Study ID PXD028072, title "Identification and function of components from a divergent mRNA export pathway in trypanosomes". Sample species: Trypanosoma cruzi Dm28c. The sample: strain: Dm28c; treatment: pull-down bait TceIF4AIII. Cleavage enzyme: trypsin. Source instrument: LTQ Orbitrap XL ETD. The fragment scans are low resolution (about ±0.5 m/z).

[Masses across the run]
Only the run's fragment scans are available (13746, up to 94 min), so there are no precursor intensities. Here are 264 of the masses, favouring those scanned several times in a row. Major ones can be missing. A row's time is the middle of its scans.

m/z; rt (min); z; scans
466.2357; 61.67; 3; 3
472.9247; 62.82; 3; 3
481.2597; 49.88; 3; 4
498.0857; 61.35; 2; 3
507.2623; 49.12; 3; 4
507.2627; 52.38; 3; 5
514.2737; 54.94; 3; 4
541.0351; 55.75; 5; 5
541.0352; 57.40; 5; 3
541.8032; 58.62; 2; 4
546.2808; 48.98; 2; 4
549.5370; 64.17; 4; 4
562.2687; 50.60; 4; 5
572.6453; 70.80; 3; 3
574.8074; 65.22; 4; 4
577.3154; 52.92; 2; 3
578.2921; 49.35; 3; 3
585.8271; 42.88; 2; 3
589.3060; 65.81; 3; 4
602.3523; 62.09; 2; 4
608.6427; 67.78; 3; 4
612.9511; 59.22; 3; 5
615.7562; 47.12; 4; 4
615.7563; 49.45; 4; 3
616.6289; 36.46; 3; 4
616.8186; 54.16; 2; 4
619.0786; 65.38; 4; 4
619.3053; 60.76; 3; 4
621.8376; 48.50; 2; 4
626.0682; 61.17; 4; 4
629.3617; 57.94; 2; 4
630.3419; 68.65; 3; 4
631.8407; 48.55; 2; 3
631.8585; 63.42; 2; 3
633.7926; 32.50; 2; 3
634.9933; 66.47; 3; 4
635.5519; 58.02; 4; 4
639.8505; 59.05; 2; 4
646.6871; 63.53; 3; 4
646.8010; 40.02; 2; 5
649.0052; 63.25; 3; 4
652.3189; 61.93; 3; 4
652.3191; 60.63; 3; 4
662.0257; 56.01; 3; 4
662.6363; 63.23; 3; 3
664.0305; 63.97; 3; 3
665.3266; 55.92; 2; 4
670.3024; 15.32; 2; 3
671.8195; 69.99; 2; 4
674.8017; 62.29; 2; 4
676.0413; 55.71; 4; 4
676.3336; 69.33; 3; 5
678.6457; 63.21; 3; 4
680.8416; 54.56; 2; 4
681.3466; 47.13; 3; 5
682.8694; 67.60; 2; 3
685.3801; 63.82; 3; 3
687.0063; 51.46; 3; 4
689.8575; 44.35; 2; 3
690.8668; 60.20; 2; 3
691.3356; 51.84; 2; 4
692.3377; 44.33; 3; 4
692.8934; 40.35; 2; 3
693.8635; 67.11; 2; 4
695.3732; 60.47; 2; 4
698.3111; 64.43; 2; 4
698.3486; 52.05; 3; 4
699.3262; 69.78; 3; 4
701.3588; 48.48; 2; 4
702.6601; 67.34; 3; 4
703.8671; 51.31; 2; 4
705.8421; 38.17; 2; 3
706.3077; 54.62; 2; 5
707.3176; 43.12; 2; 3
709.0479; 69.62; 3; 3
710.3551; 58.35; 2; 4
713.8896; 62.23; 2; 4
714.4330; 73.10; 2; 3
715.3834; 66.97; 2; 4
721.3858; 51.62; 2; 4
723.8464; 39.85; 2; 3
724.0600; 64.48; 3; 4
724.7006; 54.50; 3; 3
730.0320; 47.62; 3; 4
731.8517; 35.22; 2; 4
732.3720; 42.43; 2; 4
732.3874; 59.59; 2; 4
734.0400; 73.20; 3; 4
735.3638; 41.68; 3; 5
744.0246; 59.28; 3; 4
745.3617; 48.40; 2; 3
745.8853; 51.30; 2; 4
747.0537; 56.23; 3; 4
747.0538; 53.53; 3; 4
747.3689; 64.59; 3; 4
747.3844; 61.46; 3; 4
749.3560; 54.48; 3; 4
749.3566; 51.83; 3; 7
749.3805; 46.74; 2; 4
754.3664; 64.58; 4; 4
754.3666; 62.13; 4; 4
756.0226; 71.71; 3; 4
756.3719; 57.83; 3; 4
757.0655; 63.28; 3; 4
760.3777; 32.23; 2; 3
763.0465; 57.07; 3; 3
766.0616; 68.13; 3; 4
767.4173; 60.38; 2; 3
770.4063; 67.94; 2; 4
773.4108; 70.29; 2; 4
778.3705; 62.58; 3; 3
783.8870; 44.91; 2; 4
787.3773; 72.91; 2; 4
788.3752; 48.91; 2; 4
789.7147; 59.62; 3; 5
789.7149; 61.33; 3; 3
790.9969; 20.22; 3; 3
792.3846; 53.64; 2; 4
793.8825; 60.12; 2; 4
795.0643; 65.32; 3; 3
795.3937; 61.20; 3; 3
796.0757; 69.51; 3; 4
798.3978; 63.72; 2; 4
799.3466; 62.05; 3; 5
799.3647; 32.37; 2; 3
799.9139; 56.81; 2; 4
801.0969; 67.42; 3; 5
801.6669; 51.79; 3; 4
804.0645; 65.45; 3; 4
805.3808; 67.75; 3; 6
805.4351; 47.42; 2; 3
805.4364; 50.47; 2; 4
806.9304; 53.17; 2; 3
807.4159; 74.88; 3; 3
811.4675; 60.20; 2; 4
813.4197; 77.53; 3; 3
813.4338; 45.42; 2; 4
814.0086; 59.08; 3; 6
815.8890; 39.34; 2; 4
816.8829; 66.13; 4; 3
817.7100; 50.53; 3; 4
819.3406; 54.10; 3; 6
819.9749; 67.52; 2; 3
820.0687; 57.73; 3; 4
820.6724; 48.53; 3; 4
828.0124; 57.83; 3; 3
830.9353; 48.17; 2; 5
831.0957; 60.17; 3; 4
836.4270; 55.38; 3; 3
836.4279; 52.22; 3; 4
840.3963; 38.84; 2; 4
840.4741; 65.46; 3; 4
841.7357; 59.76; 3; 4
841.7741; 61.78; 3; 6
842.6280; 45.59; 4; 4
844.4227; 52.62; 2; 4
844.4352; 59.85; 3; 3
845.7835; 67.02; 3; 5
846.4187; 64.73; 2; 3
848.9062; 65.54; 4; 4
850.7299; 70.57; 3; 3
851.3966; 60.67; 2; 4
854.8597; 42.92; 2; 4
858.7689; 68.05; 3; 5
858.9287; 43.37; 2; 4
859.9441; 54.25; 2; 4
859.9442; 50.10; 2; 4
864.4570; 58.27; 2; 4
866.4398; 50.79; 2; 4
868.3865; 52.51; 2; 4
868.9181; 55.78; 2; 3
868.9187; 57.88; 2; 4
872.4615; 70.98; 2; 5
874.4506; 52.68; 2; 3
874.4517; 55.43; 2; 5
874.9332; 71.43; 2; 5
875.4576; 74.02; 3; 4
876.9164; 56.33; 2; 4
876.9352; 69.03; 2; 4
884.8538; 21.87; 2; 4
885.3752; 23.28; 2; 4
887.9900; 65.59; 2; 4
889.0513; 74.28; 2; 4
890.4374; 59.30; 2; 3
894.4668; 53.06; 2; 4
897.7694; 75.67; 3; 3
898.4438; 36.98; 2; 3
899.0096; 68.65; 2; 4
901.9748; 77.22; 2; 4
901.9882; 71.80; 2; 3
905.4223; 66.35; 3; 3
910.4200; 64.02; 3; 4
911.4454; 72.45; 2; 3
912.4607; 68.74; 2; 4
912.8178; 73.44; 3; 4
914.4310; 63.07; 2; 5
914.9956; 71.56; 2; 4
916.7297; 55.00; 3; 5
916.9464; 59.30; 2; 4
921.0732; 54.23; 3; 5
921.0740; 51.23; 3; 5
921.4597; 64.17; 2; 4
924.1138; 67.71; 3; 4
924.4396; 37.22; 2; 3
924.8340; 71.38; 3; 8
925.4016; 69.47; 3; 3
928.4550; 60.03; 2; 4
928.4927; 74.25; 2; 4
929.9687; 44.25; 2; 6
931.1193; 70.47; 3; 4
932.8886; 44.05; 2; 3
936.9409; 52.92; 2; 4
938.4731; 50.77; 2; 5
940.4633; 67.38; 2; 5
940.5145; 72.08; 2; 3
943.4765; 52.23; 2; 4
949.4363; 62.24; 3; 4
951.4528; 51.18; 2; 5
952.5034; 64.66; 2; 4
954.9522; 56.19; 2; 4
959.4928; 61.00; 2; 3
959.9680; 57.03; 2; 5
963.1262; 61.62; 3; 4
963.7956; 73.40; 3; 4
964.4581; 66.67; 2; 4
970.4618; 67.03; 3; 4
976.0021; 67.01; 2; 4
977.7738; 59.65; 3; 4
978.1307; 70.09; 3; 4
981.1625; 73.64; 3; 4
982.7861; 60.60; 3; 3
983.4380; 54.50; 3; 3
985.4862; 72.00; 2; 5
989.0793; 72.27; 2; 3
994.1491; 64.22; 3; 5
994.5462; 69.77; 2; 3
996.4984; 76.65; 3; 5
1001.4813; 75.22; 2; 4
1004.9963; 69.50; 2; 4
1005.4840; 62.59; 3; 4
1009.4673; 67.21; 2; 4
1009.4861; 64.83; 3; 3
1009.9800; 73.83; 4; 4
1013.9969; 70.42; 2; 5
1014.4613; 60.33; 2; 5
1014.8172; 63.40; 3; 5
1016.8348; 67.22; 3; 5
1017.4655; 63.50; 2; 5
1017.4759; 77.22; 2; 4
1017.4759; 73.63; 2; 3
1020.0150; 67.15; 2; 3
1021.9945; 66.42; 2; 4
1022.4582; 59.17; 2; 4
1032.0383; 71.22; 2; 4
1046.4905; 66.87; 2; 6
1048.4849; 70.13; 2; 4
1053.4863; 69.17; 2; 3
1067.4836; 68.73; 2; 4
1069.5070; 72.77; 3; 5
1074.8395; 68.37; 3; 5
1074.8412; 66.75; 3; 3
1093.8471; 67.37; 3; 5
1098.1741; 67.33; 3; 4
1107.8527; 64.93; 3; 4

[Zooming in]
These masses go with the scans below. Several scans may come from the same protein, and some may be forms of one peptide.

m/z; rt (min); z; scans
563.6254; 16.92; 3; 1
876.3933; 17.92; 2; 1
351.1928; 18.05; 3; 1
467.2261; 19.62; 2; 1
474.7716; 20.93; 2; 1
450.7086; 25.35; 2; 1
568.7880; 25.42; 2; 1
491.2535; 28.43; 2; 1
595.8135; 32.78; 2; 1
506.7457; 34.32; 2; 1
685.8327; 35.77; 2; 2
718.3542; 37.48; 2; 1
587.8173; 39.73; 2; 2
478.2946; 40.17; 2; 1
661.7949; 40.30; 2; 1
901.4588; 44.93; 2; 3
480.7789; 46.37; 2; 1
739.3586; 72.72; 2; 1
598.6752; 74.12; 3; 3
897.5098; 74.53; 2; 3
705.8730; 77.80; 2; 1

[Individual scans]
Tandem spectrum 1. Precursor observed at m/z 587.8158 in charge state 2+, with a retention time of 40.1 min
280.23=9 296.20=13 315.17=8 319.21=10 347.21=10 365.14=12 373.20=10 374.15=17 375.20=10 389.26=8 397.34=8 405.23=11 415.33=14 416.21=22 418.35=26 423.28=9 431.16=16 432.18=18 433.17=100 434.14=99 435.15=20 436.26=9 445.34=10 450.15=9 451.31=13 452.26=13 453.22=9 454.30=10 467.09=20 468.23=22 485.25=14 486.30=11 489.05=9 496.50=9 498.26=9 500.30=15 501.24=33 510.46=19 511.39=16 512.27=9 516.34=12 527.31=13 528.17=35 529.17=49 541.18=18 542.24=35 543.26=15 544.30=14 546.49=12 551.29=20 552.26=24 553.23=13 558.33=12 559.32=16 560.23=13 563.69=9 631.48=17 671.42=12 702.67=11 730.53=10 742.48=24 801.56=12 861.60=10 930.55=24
Top hit: IMEAVNVVGSR [highly likely]
Peak labels: 319.21 = y3; 374.15 = b3; 418.35 = y4; 445.34 = b4; 631.48 = y6; 730.53 = y7; 801.56 = y8; 930.55 = y9

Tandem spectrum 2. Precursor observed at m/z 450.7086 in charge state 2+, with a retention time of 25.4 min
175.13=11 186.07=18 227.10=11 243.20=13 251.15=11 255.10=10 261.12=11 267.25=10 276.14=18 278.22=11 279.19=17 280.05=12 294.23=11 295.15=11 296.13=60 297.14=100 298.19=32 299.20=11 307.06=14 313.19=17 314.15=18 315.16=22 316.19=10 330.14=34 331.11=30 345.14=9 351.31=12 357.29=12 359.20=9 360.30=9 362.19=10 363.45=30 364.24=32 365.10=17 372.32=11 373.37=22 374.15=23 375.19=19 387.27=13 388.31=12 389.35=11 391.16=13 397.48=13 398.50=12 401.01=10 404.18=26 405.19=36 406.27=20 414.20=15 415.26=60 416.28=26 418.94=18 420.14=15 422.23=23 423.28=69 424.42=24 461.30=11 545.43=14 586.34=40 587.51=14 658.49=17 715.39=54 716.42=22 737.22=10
Top hit: ANEYFEK [almost certain]
Peak labels: 186.07 = b2; 276.14 = y2; 297.14 = b3-18; 315.16 = b3; 415.26 = y6^2; 423.28 = y3; 424.42 = y3 13C; 586.34 = y4; 587.51 = y4 13C; 715.39 = y5; 716.42 = y5 13C

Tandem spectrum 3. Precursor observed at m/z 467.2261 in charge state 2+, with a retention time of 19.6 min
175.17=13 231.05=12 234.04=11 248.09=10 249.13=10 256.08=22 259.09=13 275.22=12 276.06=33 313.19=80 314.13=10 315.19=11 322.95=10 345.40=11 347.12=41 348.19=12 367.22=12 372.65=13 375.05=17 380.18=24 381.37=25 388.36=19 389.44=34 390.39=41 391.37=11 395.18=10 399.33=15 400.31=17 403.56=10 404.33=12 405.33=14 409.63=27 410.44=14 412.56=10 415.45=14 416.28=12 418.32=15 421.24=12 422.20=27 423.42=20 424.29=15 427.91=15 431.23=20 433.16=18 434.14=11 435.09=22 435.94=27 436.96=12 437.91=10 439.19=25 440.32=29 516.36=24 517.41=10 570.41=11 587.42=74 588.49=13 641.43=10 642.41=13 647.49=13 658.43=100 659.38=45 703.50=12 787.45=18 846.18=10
Top hit: DC[+57.0215]AAQLQK [almost certain]
Peak labels: 248.09 = a2; 275.22 = y2; 276.06 = b2; 347.12 = b3; 388.36 = y3; 516.36 = y4; 517.41 = y4 13C; 570.41 = y5-17; 587.42 = y5; 588.49 = y5 13C; 658.43 = y6; 787.45 = b7

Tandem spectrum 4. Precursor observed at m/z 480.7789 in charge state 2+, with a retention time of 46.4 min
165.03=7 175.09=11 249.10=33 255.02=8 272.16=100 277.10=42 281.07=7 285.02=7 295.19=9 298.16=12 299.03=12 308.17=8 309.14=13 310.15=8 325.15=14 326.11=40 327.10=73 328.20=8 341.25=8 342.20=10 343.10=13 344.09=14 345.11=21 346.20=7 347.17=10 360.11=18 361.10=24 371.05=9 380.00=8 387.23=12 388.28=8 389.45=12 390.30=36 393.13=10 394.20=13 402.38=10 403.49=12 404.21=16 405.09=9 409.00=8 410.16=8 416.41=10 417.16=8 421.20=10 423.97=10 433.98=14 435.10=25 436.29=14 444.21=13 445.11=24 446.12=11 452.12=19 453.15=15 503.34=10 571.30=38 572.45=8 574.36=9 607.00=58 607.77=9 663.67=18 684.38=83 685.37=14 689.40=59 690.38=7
Top hit: YLLIADPR [almost certain]
Peak labels: 175.09 = y1; 249.10 = a2; 272.16 = y2; 277.10 = b2; 387.23 = y3; 390.30 = b3; 503.34 = b4; 571.30 = y5; 572.45 = y5 13C; 574.36 = b5; 684.38 = y6; 685.37 = y6 13C; 689.40 = b6; 690.38 = b6 13C

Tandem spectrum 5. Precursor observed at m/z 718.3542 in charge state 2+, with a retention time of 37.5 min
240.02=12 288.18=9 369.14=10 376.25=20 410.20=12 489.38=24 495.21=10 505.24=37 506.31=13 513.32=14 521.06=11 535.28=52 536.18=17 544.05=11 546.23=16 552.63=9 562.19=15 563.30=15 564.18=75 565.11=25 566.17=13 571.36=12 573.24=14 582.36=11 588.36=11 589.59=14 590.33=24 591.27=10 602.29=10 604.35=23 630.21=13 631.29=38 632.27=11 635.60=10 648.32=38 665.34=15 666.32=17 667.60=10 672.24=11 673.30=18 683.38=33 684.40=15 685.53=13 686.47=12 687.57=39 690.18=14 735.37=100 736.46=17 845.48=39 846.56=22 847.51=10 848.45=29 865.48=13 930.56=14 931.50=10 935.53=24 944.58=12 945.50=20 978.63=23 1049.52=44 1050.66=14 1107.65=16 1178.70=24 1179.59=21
Top hit: TGEVNSLSISTDGR [almost certain]
Peak labels: 288.18 = b3; 369.14 = b4-18; 535.28 = y5; 536.18 = y5 13C; 588.36 = b6; 631.29 = y6-17; 632.27 = y6-17 13C; 648.32 = y6; 683.38 = b7-18; 684.40 = b7-18 13C; 735.37 = y7; 736.46 = y7 13C; 848.45 = y8; 935.53 = y9; 1049.52 = y10; 1050.66 = y10 13C

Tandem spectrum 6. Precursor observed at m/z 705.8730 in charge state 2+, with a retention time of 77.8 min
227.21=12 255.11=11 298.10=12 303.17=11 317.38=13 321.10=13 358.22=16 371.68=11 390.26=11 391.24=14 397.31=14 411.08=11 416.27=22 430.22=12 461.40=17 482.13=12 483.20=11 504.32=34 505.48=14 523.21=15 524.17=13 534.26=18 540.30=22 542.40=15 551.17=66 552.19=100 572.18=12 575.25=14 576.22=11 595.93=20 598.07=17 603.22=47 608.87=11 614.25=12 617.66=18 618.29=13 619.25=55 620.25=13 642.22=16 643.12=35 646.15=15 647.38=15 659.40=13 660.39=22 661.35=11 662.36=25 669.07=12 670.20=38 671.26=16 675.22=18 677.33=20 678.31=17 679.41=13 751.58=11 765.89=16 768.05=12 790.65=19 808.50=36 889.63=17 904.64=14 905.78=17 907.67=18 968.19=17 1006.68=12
Top hit: [+27.9949]-FSQLVGTSFLAGR [highly likely]
Peak labels: 303.17 = y3; 391.24 = b3; 416.27 = y4; 504.32 = b4; 505.48 = b4 13C; 603.22 = b5; 660.39 = b6; 661.35 = b6 13C; 751.58 = y7; 808.50 = y8; 907.67 = y9

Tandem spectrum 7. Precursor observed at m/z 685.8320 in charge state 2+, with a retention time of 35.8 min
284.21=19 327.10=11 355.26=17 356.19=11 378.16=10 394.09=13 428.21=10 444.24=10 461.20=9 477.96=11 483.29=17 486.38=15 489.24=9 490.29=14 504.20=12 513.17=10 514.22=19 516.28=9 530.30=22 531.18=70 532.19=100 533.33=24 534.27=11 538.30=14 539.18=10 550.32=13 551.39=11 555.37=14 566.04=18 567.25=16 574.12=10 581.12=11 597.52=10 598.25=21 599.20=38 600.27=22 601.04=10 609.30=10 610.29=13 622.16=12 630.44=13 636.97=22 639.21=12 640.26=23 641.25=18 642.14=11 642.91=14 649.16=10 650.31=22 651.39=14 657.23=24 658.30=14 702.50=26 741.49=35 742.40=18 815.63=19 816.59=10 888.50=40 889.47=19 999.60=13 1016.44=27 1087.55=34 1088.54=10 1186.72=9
Top hit: SPVAQFSSYQEK [almost certain]
Peak labels: 284.21 = b3; 355.26 = b4; 483.29 = b5; 550.32 = y4-17; 630.44 = b6; 741.49 = y6; 742.40 = y6 13C; 888.50 = y7; 889.47 = y7 13C; 1016.44 = y8; 1087.55 = y9; 1088.54 = y9 13C; 1186.72 = y10

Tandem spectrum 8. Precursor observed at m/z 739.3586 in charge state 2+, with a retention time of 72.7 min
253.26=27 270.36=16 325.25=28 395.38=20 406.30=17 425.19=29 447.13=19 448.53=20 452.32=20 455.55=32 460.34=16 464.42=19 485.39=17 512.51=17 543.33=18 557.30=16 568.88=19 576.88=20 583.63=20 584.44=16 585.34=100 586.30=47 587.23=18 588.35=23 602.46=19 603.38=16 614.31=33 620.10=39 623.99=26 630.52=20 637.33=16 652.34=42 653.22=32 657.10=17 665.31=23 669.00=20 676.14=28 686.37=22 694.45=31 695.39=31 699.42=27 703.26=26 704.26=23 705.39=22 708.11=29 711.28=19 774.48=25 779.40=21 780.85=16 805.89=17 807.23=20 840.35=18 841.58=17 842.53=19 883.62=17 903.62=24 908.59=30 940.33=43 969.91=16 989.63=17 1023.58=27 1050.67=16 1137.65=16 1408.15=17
Top hit: not identified

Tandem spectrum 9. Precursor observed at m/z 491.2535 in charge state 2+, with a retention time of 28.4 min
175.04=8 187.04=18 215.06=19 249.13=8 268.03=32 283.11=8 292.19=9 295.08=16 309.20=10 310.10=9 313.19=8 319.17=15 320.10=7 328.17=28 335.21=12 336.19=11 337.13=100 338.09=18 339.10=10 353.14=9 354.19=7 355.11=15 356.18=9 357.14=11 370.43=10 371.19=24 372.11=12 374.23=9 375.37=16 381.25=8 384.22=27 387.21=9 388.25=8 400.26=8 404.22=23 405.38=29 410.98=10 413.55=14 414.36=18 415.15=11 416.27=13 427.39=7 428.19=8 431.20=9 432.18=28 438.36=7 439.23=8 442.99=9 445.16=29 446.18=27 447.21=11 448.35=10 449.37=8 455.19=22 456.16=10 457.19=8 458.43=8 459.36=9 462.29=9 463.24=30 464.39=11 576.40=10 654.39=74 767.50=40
Top hit: DVIYSQTR [highly likely]
Peak labels: 175.04 = y1; 187.04 = a2; 215.06 = b2; 328.17 = b3; 384.22 = y6^2; 387.21 = y3-17; 404.22 = y3; 463.24 = a4; 654.39 = y5; 767.50 = y6

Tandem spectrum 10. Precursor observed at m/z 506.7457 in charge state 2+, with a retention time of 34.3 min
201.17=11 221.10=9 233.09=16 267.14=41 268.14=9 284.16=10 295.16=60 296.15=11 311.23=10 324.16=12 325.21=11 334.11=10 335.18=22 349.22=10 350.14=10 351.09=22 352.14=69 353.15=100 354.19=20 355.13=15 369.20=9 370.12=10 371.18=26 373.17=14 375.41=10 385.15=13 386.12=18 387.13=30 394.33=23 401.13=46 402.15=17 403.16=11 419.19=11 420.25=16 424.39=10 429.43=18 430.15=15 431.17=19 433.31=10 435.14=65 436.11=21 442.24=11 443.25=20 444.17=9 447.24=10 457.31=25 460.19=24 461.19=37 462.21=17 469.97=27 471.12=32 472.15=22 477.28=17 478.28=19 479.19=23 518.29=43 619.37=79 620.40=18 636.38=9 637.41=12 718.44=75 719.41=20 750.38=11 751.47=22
Top hit: FFVTGGNDR [almost certain]
Peak labels: 267.14 = a2; 295.16 = b2; 394.33 = b3; 443.25 = y4-18; 461.19 = y4; 477.28 = b4-18; 518.29 = y5; 619.37 = y6; 620.40 = y6 13C; 718.44 = y7; 719.41 = y7 13C

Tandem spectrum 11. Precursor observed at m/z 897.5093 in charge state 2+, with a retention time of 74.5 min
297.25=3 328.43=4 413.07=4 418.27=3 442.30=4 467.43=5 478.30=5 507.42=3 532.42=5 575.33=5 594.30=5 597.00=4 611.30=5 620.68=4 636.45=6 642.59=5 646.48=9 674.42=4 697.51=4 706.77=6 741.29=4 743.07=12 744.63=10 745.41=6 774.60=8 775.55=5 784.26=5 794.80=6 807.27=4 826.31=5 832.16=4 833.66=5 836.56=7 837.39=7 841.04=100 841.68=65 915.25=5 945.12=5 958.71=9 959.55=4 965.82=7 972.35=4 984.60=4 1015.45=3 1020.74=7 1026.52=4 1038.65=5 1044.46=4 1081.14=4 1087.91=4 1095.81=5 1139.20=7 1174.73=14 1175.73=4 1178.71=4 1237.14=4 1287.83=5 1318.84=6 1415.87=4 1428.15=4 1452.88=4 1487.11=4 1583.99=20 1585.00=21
Top hit: IPPAQLSEAIQAVLTSR [almost certain]
Peak labels: 507.42 = b5; 575.33 = y5; 646.48 = y6; 774.60 = y7; 775.55 = y7 13C; 836.56 = b8; 841.04 = y16^2; 958.71 = y9; 959.55 = y9 13C; 1020.74 = b10; 1174.73 = y11; 1175.73 = y11 13C; 1287.83 = y12; 1318.84 = b13; 1415.87 = y13; 1583.99 = y15; 1585.00 = y15 13C

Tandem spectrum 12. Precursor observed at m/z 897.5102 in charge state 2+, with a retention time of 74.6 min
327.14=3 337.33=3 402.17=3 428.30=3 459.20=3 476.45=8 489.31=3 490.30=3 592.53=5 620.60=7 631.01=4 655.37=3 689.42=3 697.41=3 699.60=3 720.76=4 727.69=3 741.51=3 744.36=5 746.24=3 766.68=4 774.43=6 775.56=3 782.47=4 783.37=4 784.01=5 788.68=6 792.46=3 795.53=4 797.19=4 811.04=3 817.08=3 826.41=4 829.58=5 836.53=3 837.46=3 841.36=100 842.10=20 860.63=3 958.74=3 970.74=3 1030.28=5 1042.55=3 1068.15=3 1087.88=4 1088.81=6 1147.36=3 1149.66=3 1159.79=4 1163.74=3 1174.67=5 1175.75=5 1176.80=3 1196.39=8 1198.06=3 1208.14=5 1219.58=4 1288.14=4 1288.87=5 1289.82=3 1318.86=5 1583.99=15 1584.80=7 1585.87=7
The same precursor as scan 11 and at about the same time. Shared peaks include scan 11's b8, b13, y7, y9, y11, y15 and y16^2.
Top hit: IPPAQLSEAIQAVLTSR [almost certain]
Peak labels: 476.45 = y4; 489.31 = b5-18; 490.30 = b5-17; 592.53 = a6; 620.60 = b6; 689.42 = b7-18; 774.43 = y7; 775.56 = y7 13C; 836.53 = b8; 841.36 = y16^2; 958.74 = y9; 1174.67 = y11; 1175.75 = y11 13C; 1318.86 = b13; 1583.99 = y15; 1584.80 = y15 13C

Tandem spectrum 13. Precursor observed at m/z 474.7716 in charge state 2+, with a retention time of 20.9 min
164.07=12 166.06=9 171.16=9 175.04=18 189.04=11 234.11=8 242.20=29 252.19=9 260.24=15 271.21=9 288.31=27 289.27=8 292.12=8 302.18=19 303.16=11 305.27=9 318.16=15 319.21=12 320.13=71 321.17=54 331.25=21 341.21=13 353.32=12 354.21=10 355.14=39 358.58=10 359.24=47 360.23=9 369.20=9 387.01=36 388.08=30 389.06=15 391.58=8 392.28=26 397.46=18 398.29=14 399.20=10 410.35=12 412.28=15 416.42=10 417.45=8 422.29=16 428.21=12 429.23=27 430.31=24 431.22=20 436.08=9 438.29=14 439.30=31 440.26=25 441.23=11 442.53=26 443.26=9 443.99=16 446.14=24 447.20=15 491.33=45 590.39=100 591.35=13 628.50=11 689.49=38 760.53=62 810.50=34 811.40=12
Top hit: STAVVVASSK [almost certain]
Peak labels: 171.16 = b2-18; 189.04 = b2; 234.11 = y2; 242.20 = b3-18; 260.24 = b3; 331.25 = a4; 341.21 = b4-18; 359.24 = b4; 360.23 = b4 13C; 392.28 = y4; 491.33 = y5; 590.39 = y6; 591.35 = y6 13C; 628.50 = b7; 689.49 = y7; 760.53 = y8

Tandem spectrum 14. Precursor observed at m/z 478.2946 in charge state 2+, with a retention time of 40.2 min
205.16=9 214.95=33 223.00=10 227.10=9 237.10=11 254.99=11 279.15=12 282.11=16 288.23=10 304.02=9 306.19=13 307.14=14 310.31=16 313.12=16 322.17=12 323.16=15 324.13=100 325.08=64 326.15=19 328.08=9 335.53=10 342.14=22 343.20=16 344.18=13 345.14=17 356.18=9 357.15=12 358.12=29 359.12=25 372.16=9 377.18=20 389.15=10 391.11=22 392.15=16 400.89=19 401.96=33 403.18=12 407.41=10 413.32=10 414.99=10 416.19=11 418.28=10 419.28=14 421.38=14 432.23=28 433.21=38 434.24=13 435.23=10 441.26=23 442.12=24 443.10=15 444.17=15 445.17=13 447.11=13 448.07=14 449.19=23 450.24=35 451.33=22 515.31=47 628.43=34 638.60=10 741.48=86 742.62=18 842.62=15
Top hit: ITILPAEAK [more likely than not]
Peak labels: 310.31 = b3-18; 418.28 = y4; 441.26 = b4; 515.31 = y5; 628.43 = y6; 741.48 = y7; 742.62 = y7 13C; 842.62 = y8

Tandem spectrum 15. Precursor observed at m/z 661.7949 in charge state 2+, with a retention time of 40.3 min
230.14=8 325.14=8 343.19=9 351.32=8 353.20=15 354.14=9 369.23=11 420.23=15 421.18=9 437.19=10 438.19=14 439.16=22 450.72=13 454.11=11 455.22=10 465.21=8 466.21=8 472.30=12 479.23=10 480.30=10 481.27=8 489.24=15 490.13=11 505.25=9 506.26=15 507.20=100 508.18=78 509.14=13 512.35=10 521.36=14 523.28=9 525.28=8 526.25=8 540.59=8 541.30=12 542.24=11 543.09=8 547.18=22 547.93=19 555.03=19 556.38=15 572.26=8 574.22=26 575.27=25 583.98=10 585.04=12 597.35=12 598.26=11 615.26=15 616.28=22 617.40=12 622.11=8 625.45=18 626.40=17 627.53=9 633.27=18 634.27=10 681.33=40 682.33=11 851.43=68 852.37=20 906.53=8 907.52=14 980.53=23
Top hit: DNLEGLC[+57.0215]C[+57.0215]SVR [almost certain]
Peak labels: 230.14 = b2; 325.14 = b3-18; 343.19 = b3; 454.11 = b4-18; 472.30 = b4; 512.35 = b5-17; 521.36 = y4; 681.33 = y5; 682.33 = y5 13C; 851.43 = y7; 852.37 = y7 13C; 980.53 = y8

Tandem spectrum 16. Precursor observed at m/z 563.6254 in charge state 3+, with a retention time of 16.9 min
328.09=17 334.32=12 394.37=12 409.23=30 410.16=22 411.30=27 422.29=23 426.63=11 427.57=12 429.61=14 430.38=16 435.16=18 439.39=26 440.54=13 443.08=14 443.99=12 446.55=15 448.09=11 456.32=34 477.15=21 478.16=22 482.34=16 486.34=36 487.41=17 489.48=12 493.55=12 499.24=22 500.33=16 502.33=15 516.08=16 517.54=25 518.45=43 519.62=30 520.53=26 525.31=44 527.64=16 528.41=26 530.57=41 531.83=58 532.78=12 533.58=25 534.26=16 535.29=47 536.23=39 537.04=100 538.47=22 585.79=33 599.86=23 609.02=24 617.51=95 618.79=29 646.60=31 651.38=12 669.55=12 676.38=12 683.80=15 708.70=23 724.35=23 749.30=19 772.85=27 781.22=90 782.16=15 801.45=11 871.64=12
Top hit: KNNVPTM[+15.9949]NQEELKK [almost certain]
Peak labels: 328.09 = b6^2; 456.32 = b4; 517.54 = y4; 518.45 = y8^2; 617.51 = y10^2; 646.60 = y5; 651.38 = b11^2; 724.35 = y12^2; 781.22 = y13^2; 801.45 = b7

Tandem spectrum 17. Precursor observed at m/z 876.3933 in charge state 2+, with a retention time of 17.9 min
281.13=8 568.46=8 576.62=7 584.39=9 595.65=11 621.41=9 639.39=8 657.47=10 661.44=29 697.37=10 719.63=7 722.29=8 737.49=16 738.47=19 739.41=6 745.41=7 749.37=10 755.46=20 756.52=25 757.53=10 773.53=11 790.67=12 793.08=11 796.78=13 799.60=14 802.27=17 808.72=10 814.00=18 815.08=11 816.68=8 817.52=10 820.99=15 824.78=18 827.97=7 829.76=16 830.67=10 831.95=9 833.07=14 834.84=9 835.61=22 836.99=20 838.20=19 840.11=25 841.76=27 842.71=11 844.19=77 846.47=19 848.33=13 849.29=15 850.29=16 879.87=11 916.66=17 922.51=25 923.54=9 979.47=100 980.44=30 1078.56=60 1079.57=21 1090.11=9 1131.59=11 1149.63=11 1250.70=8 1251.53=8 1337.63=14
Top hit: GNATASTAVGSSSGGGGGGDGK [almost certain]
Peak labels: 657.47 = b8-17; 661.44 = y9; 745.41 = a9; 755.46 = b9-18 or y19^2; 756.52 = b9-17; 757.53 = b9-17 13C; 773.53 = b9; 922.51 = y12; 923.54 = y12 13C; 979.47 = y13; 980.44 = y13 13C; 1078.56 = y14; 1079.57 = y14 13C; 1131.59 = b14-17 or y15-18; 1149.63 = y15; 1250.70 = y16; 1337.63 = y17

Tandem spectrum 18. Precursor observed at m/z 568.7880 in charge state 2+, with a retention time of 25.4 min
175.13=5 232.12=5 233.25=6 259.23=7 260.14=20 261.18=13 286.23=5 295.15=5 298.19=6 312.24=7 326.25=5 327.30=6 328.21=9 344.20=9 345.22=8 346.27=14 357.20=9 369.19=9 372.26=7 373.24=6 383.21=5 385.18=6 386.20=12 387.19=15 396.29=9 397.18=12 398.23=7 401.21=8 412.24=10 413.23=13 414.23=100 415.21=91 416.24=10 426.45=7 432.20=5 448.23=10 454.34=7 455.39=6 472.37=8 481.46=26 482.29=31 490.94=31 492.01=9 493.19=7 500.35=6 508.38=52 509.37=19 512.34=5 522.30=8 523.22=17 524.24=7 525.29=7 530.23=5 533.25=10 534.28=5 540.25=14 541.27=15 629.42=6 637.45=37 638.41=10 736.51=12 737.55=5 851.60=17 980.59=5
Top hit: GVEDVEPVHR [almost certain]
Peak labels: 175.13 = y1; 286.23 = b3; 295.15 = y2-17; 312.24 = y2; 383.21 = b4-18; 401.21 = b4; 426.45 = y7^2; 472.37 = a5; 490.94 = y8^2; 500.35 = b5; 508.38 = y4; 509.37 = y4 13C; 629.42 = b6; 637.45 = y5; 638.41 = y5 13C; 736.51 = y6; 737.55 = y6 13C; 851.60 = y7; 980.59 = y8

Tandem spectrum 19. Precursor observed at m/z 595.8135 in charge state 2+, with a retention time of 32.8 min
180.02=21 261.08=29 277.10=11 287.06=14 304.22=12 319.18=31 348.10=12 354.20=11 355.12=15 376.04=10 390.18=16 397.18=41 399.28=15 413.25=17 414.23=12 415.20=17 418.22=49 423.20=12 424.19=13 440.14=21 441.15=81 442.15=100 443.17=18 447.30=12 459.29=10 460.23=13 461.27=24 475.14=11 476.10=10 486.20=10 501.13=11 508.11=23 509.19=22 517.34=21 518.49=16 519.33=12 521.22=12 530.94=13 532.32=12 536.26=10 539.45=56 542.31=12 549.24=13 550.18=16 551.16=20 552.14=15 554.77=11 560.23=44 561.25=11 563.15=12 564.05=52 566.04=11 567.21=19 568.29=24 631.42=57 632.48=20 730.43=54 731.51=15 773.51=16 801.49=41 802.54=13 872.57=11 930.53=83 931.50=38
Relative to scan 1, the neutral mass is about 16.00 Da heavier. Recurring here: that scan's y3, y4, y6, y7, y8 and y9. Shifted by that mass: scan 1's b3 to 390.18, b4 to 461.27.
Top hit: IM[+15.9949]EAVNVVGSR [almost certain]
Peak labels: 261.08 = b2; 319.18 = y3; 390.18 = b3; 418.22 = y4; 461.27 = b4; 517.34 = y5; 539.45 = y10^2; 542.31 = b5-18; 560.23 = b5; 561.25 = b5 13C; 631.42 = y6; 632.48 = y6 13C; 730.43 = y7; 731.51 = y7 13C; 773.51 = b7; 801.49 = y8; 802.54 = y8 13C; 872.57 = b8; 930.53 = y9; 931.50 = y9 13C

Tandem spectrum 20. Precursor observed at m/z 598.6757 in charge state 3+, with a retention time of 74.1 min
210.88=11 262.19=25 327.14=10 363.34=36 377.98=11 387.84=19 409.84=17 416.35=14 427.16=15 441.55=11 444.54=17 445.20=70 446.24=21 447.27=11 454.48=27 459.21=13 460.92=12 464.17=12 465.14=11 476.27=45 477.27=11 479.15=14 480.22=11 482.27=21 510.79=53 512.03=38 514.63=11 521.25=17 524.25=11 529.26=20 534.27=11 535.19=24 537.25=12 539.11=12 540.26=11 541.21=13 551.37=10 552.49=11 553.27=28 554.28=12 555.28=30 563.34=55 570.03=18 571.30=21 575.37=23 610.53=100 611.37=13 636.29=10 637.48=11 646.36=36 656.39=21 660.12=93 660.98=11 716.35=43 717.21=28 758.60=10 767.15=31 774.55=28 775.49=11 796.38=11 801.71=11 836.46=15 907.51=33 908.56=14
The same neutral mass as scan 12, in a different charge state. Recurring here: scan 12's b8, y4 and y7.
Top hit: IPPAQLSEAIQAVLTSR [almost certain]
Peak labels: 262.19 = y2; 363.34 = y3; 444.54 = y8^2; 445.20 = b9-18^2; 454.48 = b9^2; 476.27 = y4; 477.27 = y4 13C; 510.79 = b10^2; 575.37 = y5; 610.53 = b12^2; 646.36 = y6; 660.12 = b13^2; 716.35 = b14^2; 767.15 = b15^2; 774.55 = y7; 775.49 = y7 13C; 836.46 = b8; 907.51 = b9; 908.56 = b9 13C

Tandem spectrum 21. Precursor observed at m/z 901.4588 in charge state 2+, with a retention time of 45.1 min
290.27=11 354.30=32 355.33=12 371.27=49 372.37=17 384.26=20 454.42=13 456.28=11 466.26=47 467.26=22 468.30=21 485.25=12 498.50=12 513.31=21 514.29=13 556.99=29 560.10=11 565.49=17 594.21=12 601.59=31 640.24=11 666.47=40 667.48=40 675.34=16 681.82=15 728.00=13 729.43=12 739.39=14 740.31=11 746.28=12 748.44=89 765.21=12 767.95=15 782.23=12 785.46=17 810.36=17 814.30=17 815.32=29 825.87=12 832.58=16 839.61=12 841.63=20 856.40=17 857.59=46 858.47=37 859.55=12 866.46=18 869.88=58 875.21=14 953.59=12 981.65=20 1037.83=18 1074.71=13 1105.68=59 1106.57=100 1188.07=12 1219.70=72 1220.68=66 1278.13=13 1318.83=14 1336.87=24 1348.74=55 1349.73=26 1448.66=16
Top hit: VIAAVENPQDVTVCSTR [almost certain]
Peak labels: 355.33 = b4; 454.42 = b5; 466.26 = y4; 565.49 = b6-18 or y5; 601.59 = y11-18^2; 666.47 = y6; 748.44 = y7-17; 1105.68 = y10; 1219.70 = y11; 1220.68 = y11 13C; 1318.83 = b13-18; 1336.87 = b13; 1348.74 = y12; 1349.73 = y12 13C

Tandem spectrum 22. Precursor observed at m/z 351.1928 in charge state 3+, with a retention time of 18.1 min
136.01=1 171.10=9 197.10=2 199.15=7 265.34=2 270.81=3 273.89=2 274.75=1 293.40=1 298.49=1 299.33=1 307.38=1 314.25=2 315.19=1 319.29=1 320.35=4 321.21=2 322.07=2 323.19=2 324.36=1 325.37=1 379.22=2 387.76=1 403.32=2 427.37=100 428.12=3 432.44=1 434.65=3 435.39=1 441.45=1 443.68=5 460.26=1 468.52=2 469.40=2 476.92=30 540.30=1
Top hit: VVDVVHNNR [almost certain]
Peak labels: 171.10 = a2; 199.15 = b2; 270.81 = y4^2; 320.35 = y5^2; 427.37 = y7^2; 476.92 = y8^2

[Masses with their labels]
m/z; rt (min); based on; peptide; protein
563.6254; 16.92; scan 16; KNNVPTM[+15.9949]NQEELKK; Ribosomal protein (A0A7J6Y3D2)
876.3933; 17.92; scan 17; GNATASTAVGSSSGGGGGGDGK; RNA helicase (V5BJB5)
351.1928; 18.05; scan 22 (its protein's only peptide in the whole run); VVDVVHNNR; Translationally controlled tumor protein (TCTP) (V5DBM6) (rests on one peptide)
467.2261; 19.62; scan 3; DC[+57.0215]AAQLQK; RNA helicase (V5BJB5)
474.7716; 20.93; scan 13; STAVVVASSK; RNA helicase (V5BJB5)
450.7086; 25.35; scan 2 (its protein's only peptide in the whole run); ANEYFEK; thioredoxin-dependent peroxiredoxin (V5ALW5) (rests on one peptide)
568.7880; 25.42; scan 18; GVEDVEPVHR; Flagellum targeting protein kharon1 (V5B3K7)
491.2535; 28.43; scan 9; DVIYSQTR; Cilia- and flagella-associated protein 52 (V5BIZ5)
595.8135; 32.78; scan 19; IM[+15.9949]EAVNVVGSR; 40S ribosomal protein S16 (V5BQ45)
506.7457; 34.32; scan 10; FFVTGGNDR; Cilia- and flagella-associated protein 52 (V5BIZ5)
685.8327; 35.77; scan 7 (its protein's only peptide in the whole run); SPVAQFSSYQEK; Proteasome subunit alpha type-1 (P92188) (rests on one peptide)
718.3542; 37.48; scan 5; TGEVNSLSISTDGR; Cilia- and flagella-associated protein 52 (V5BIZ5)
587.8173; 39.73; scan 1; IMEAVNVVGSR; 40S ribosomal protein S16 (V5BQ45)
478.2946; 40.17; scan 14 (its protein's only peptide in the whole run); ITILPAEAK (uncertain); U3 small nucleolar RNA-associated protein 14 (V5BS61), if the peptide is right (rests on one peptide)
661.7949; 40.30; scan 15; DNLEGLC[+57.0215]C[+57.0215]SVR; Flagellum targeting protein kharon1 (V5B3K7)
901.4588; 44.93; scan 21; VIAAVENPQDVTVCSTR; Small ribosomal subunit protein uS2 (A0A2V2W7L0)
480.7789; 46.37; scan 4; YLLIADPR; 40S ribosomal protein S16 (V5BQ45)
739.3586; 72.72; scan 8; not assigned; -
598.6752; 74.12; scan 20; IPPAQLSEAIQAVLTSR; a variant or close relative of Ribosomal protein (A0A7J6Y3D2)
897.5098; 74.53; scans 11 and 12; IPPAQLSEAIQAVLTSR; a variant or close relative of Ribosomal protein (A0A7J6Y3D2)
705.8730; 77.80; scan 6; [+27.9949]-FSQLVGTSFLAGR; Small ribosomal subunit protein uS2 (A0A2V2W7L0)

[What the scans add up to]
- Scans 1, 4 and 19: 2 peptides of 40S ribosomal protein S16 (TCDM_14278, V5BQ45). These scans cover residues 54-64 and 121-128 of its 149 residues.
- Scans 3, 13 and 17: 3 peptides of RNA helicase (TCDM_05235, V5BJB5). These scans cover residues 101-118 and 569-590 of its 628 residues.
- Scans 5, 9 and 10: 3 peptides of Cilia- and flagella-associated protein 52 (TCDM_07459, V5BIZ5). These scans cover residues 503-510 and 551-573 of its 630 residues.
- Scans 6 and 21: 2 peptides of Small ribosomal subunit protein uS2 (C3747_109g157, A0A2V2W7L0). These scans cover residues 67-83 and 93-105 of its 245 residues.
- Scans 11, 12, 16 and 20: 2 peptides of Ribosomal protein (ECC02_006327, A0A7J6Y3D2) or of its close relatives.
- Scans 15 and 18: 2 peptides of Flagellum targeting protein kharon1 (TCDM_03483, V5B3K7). These scans cover residues 136-146 and 290-299 of its 405 residues.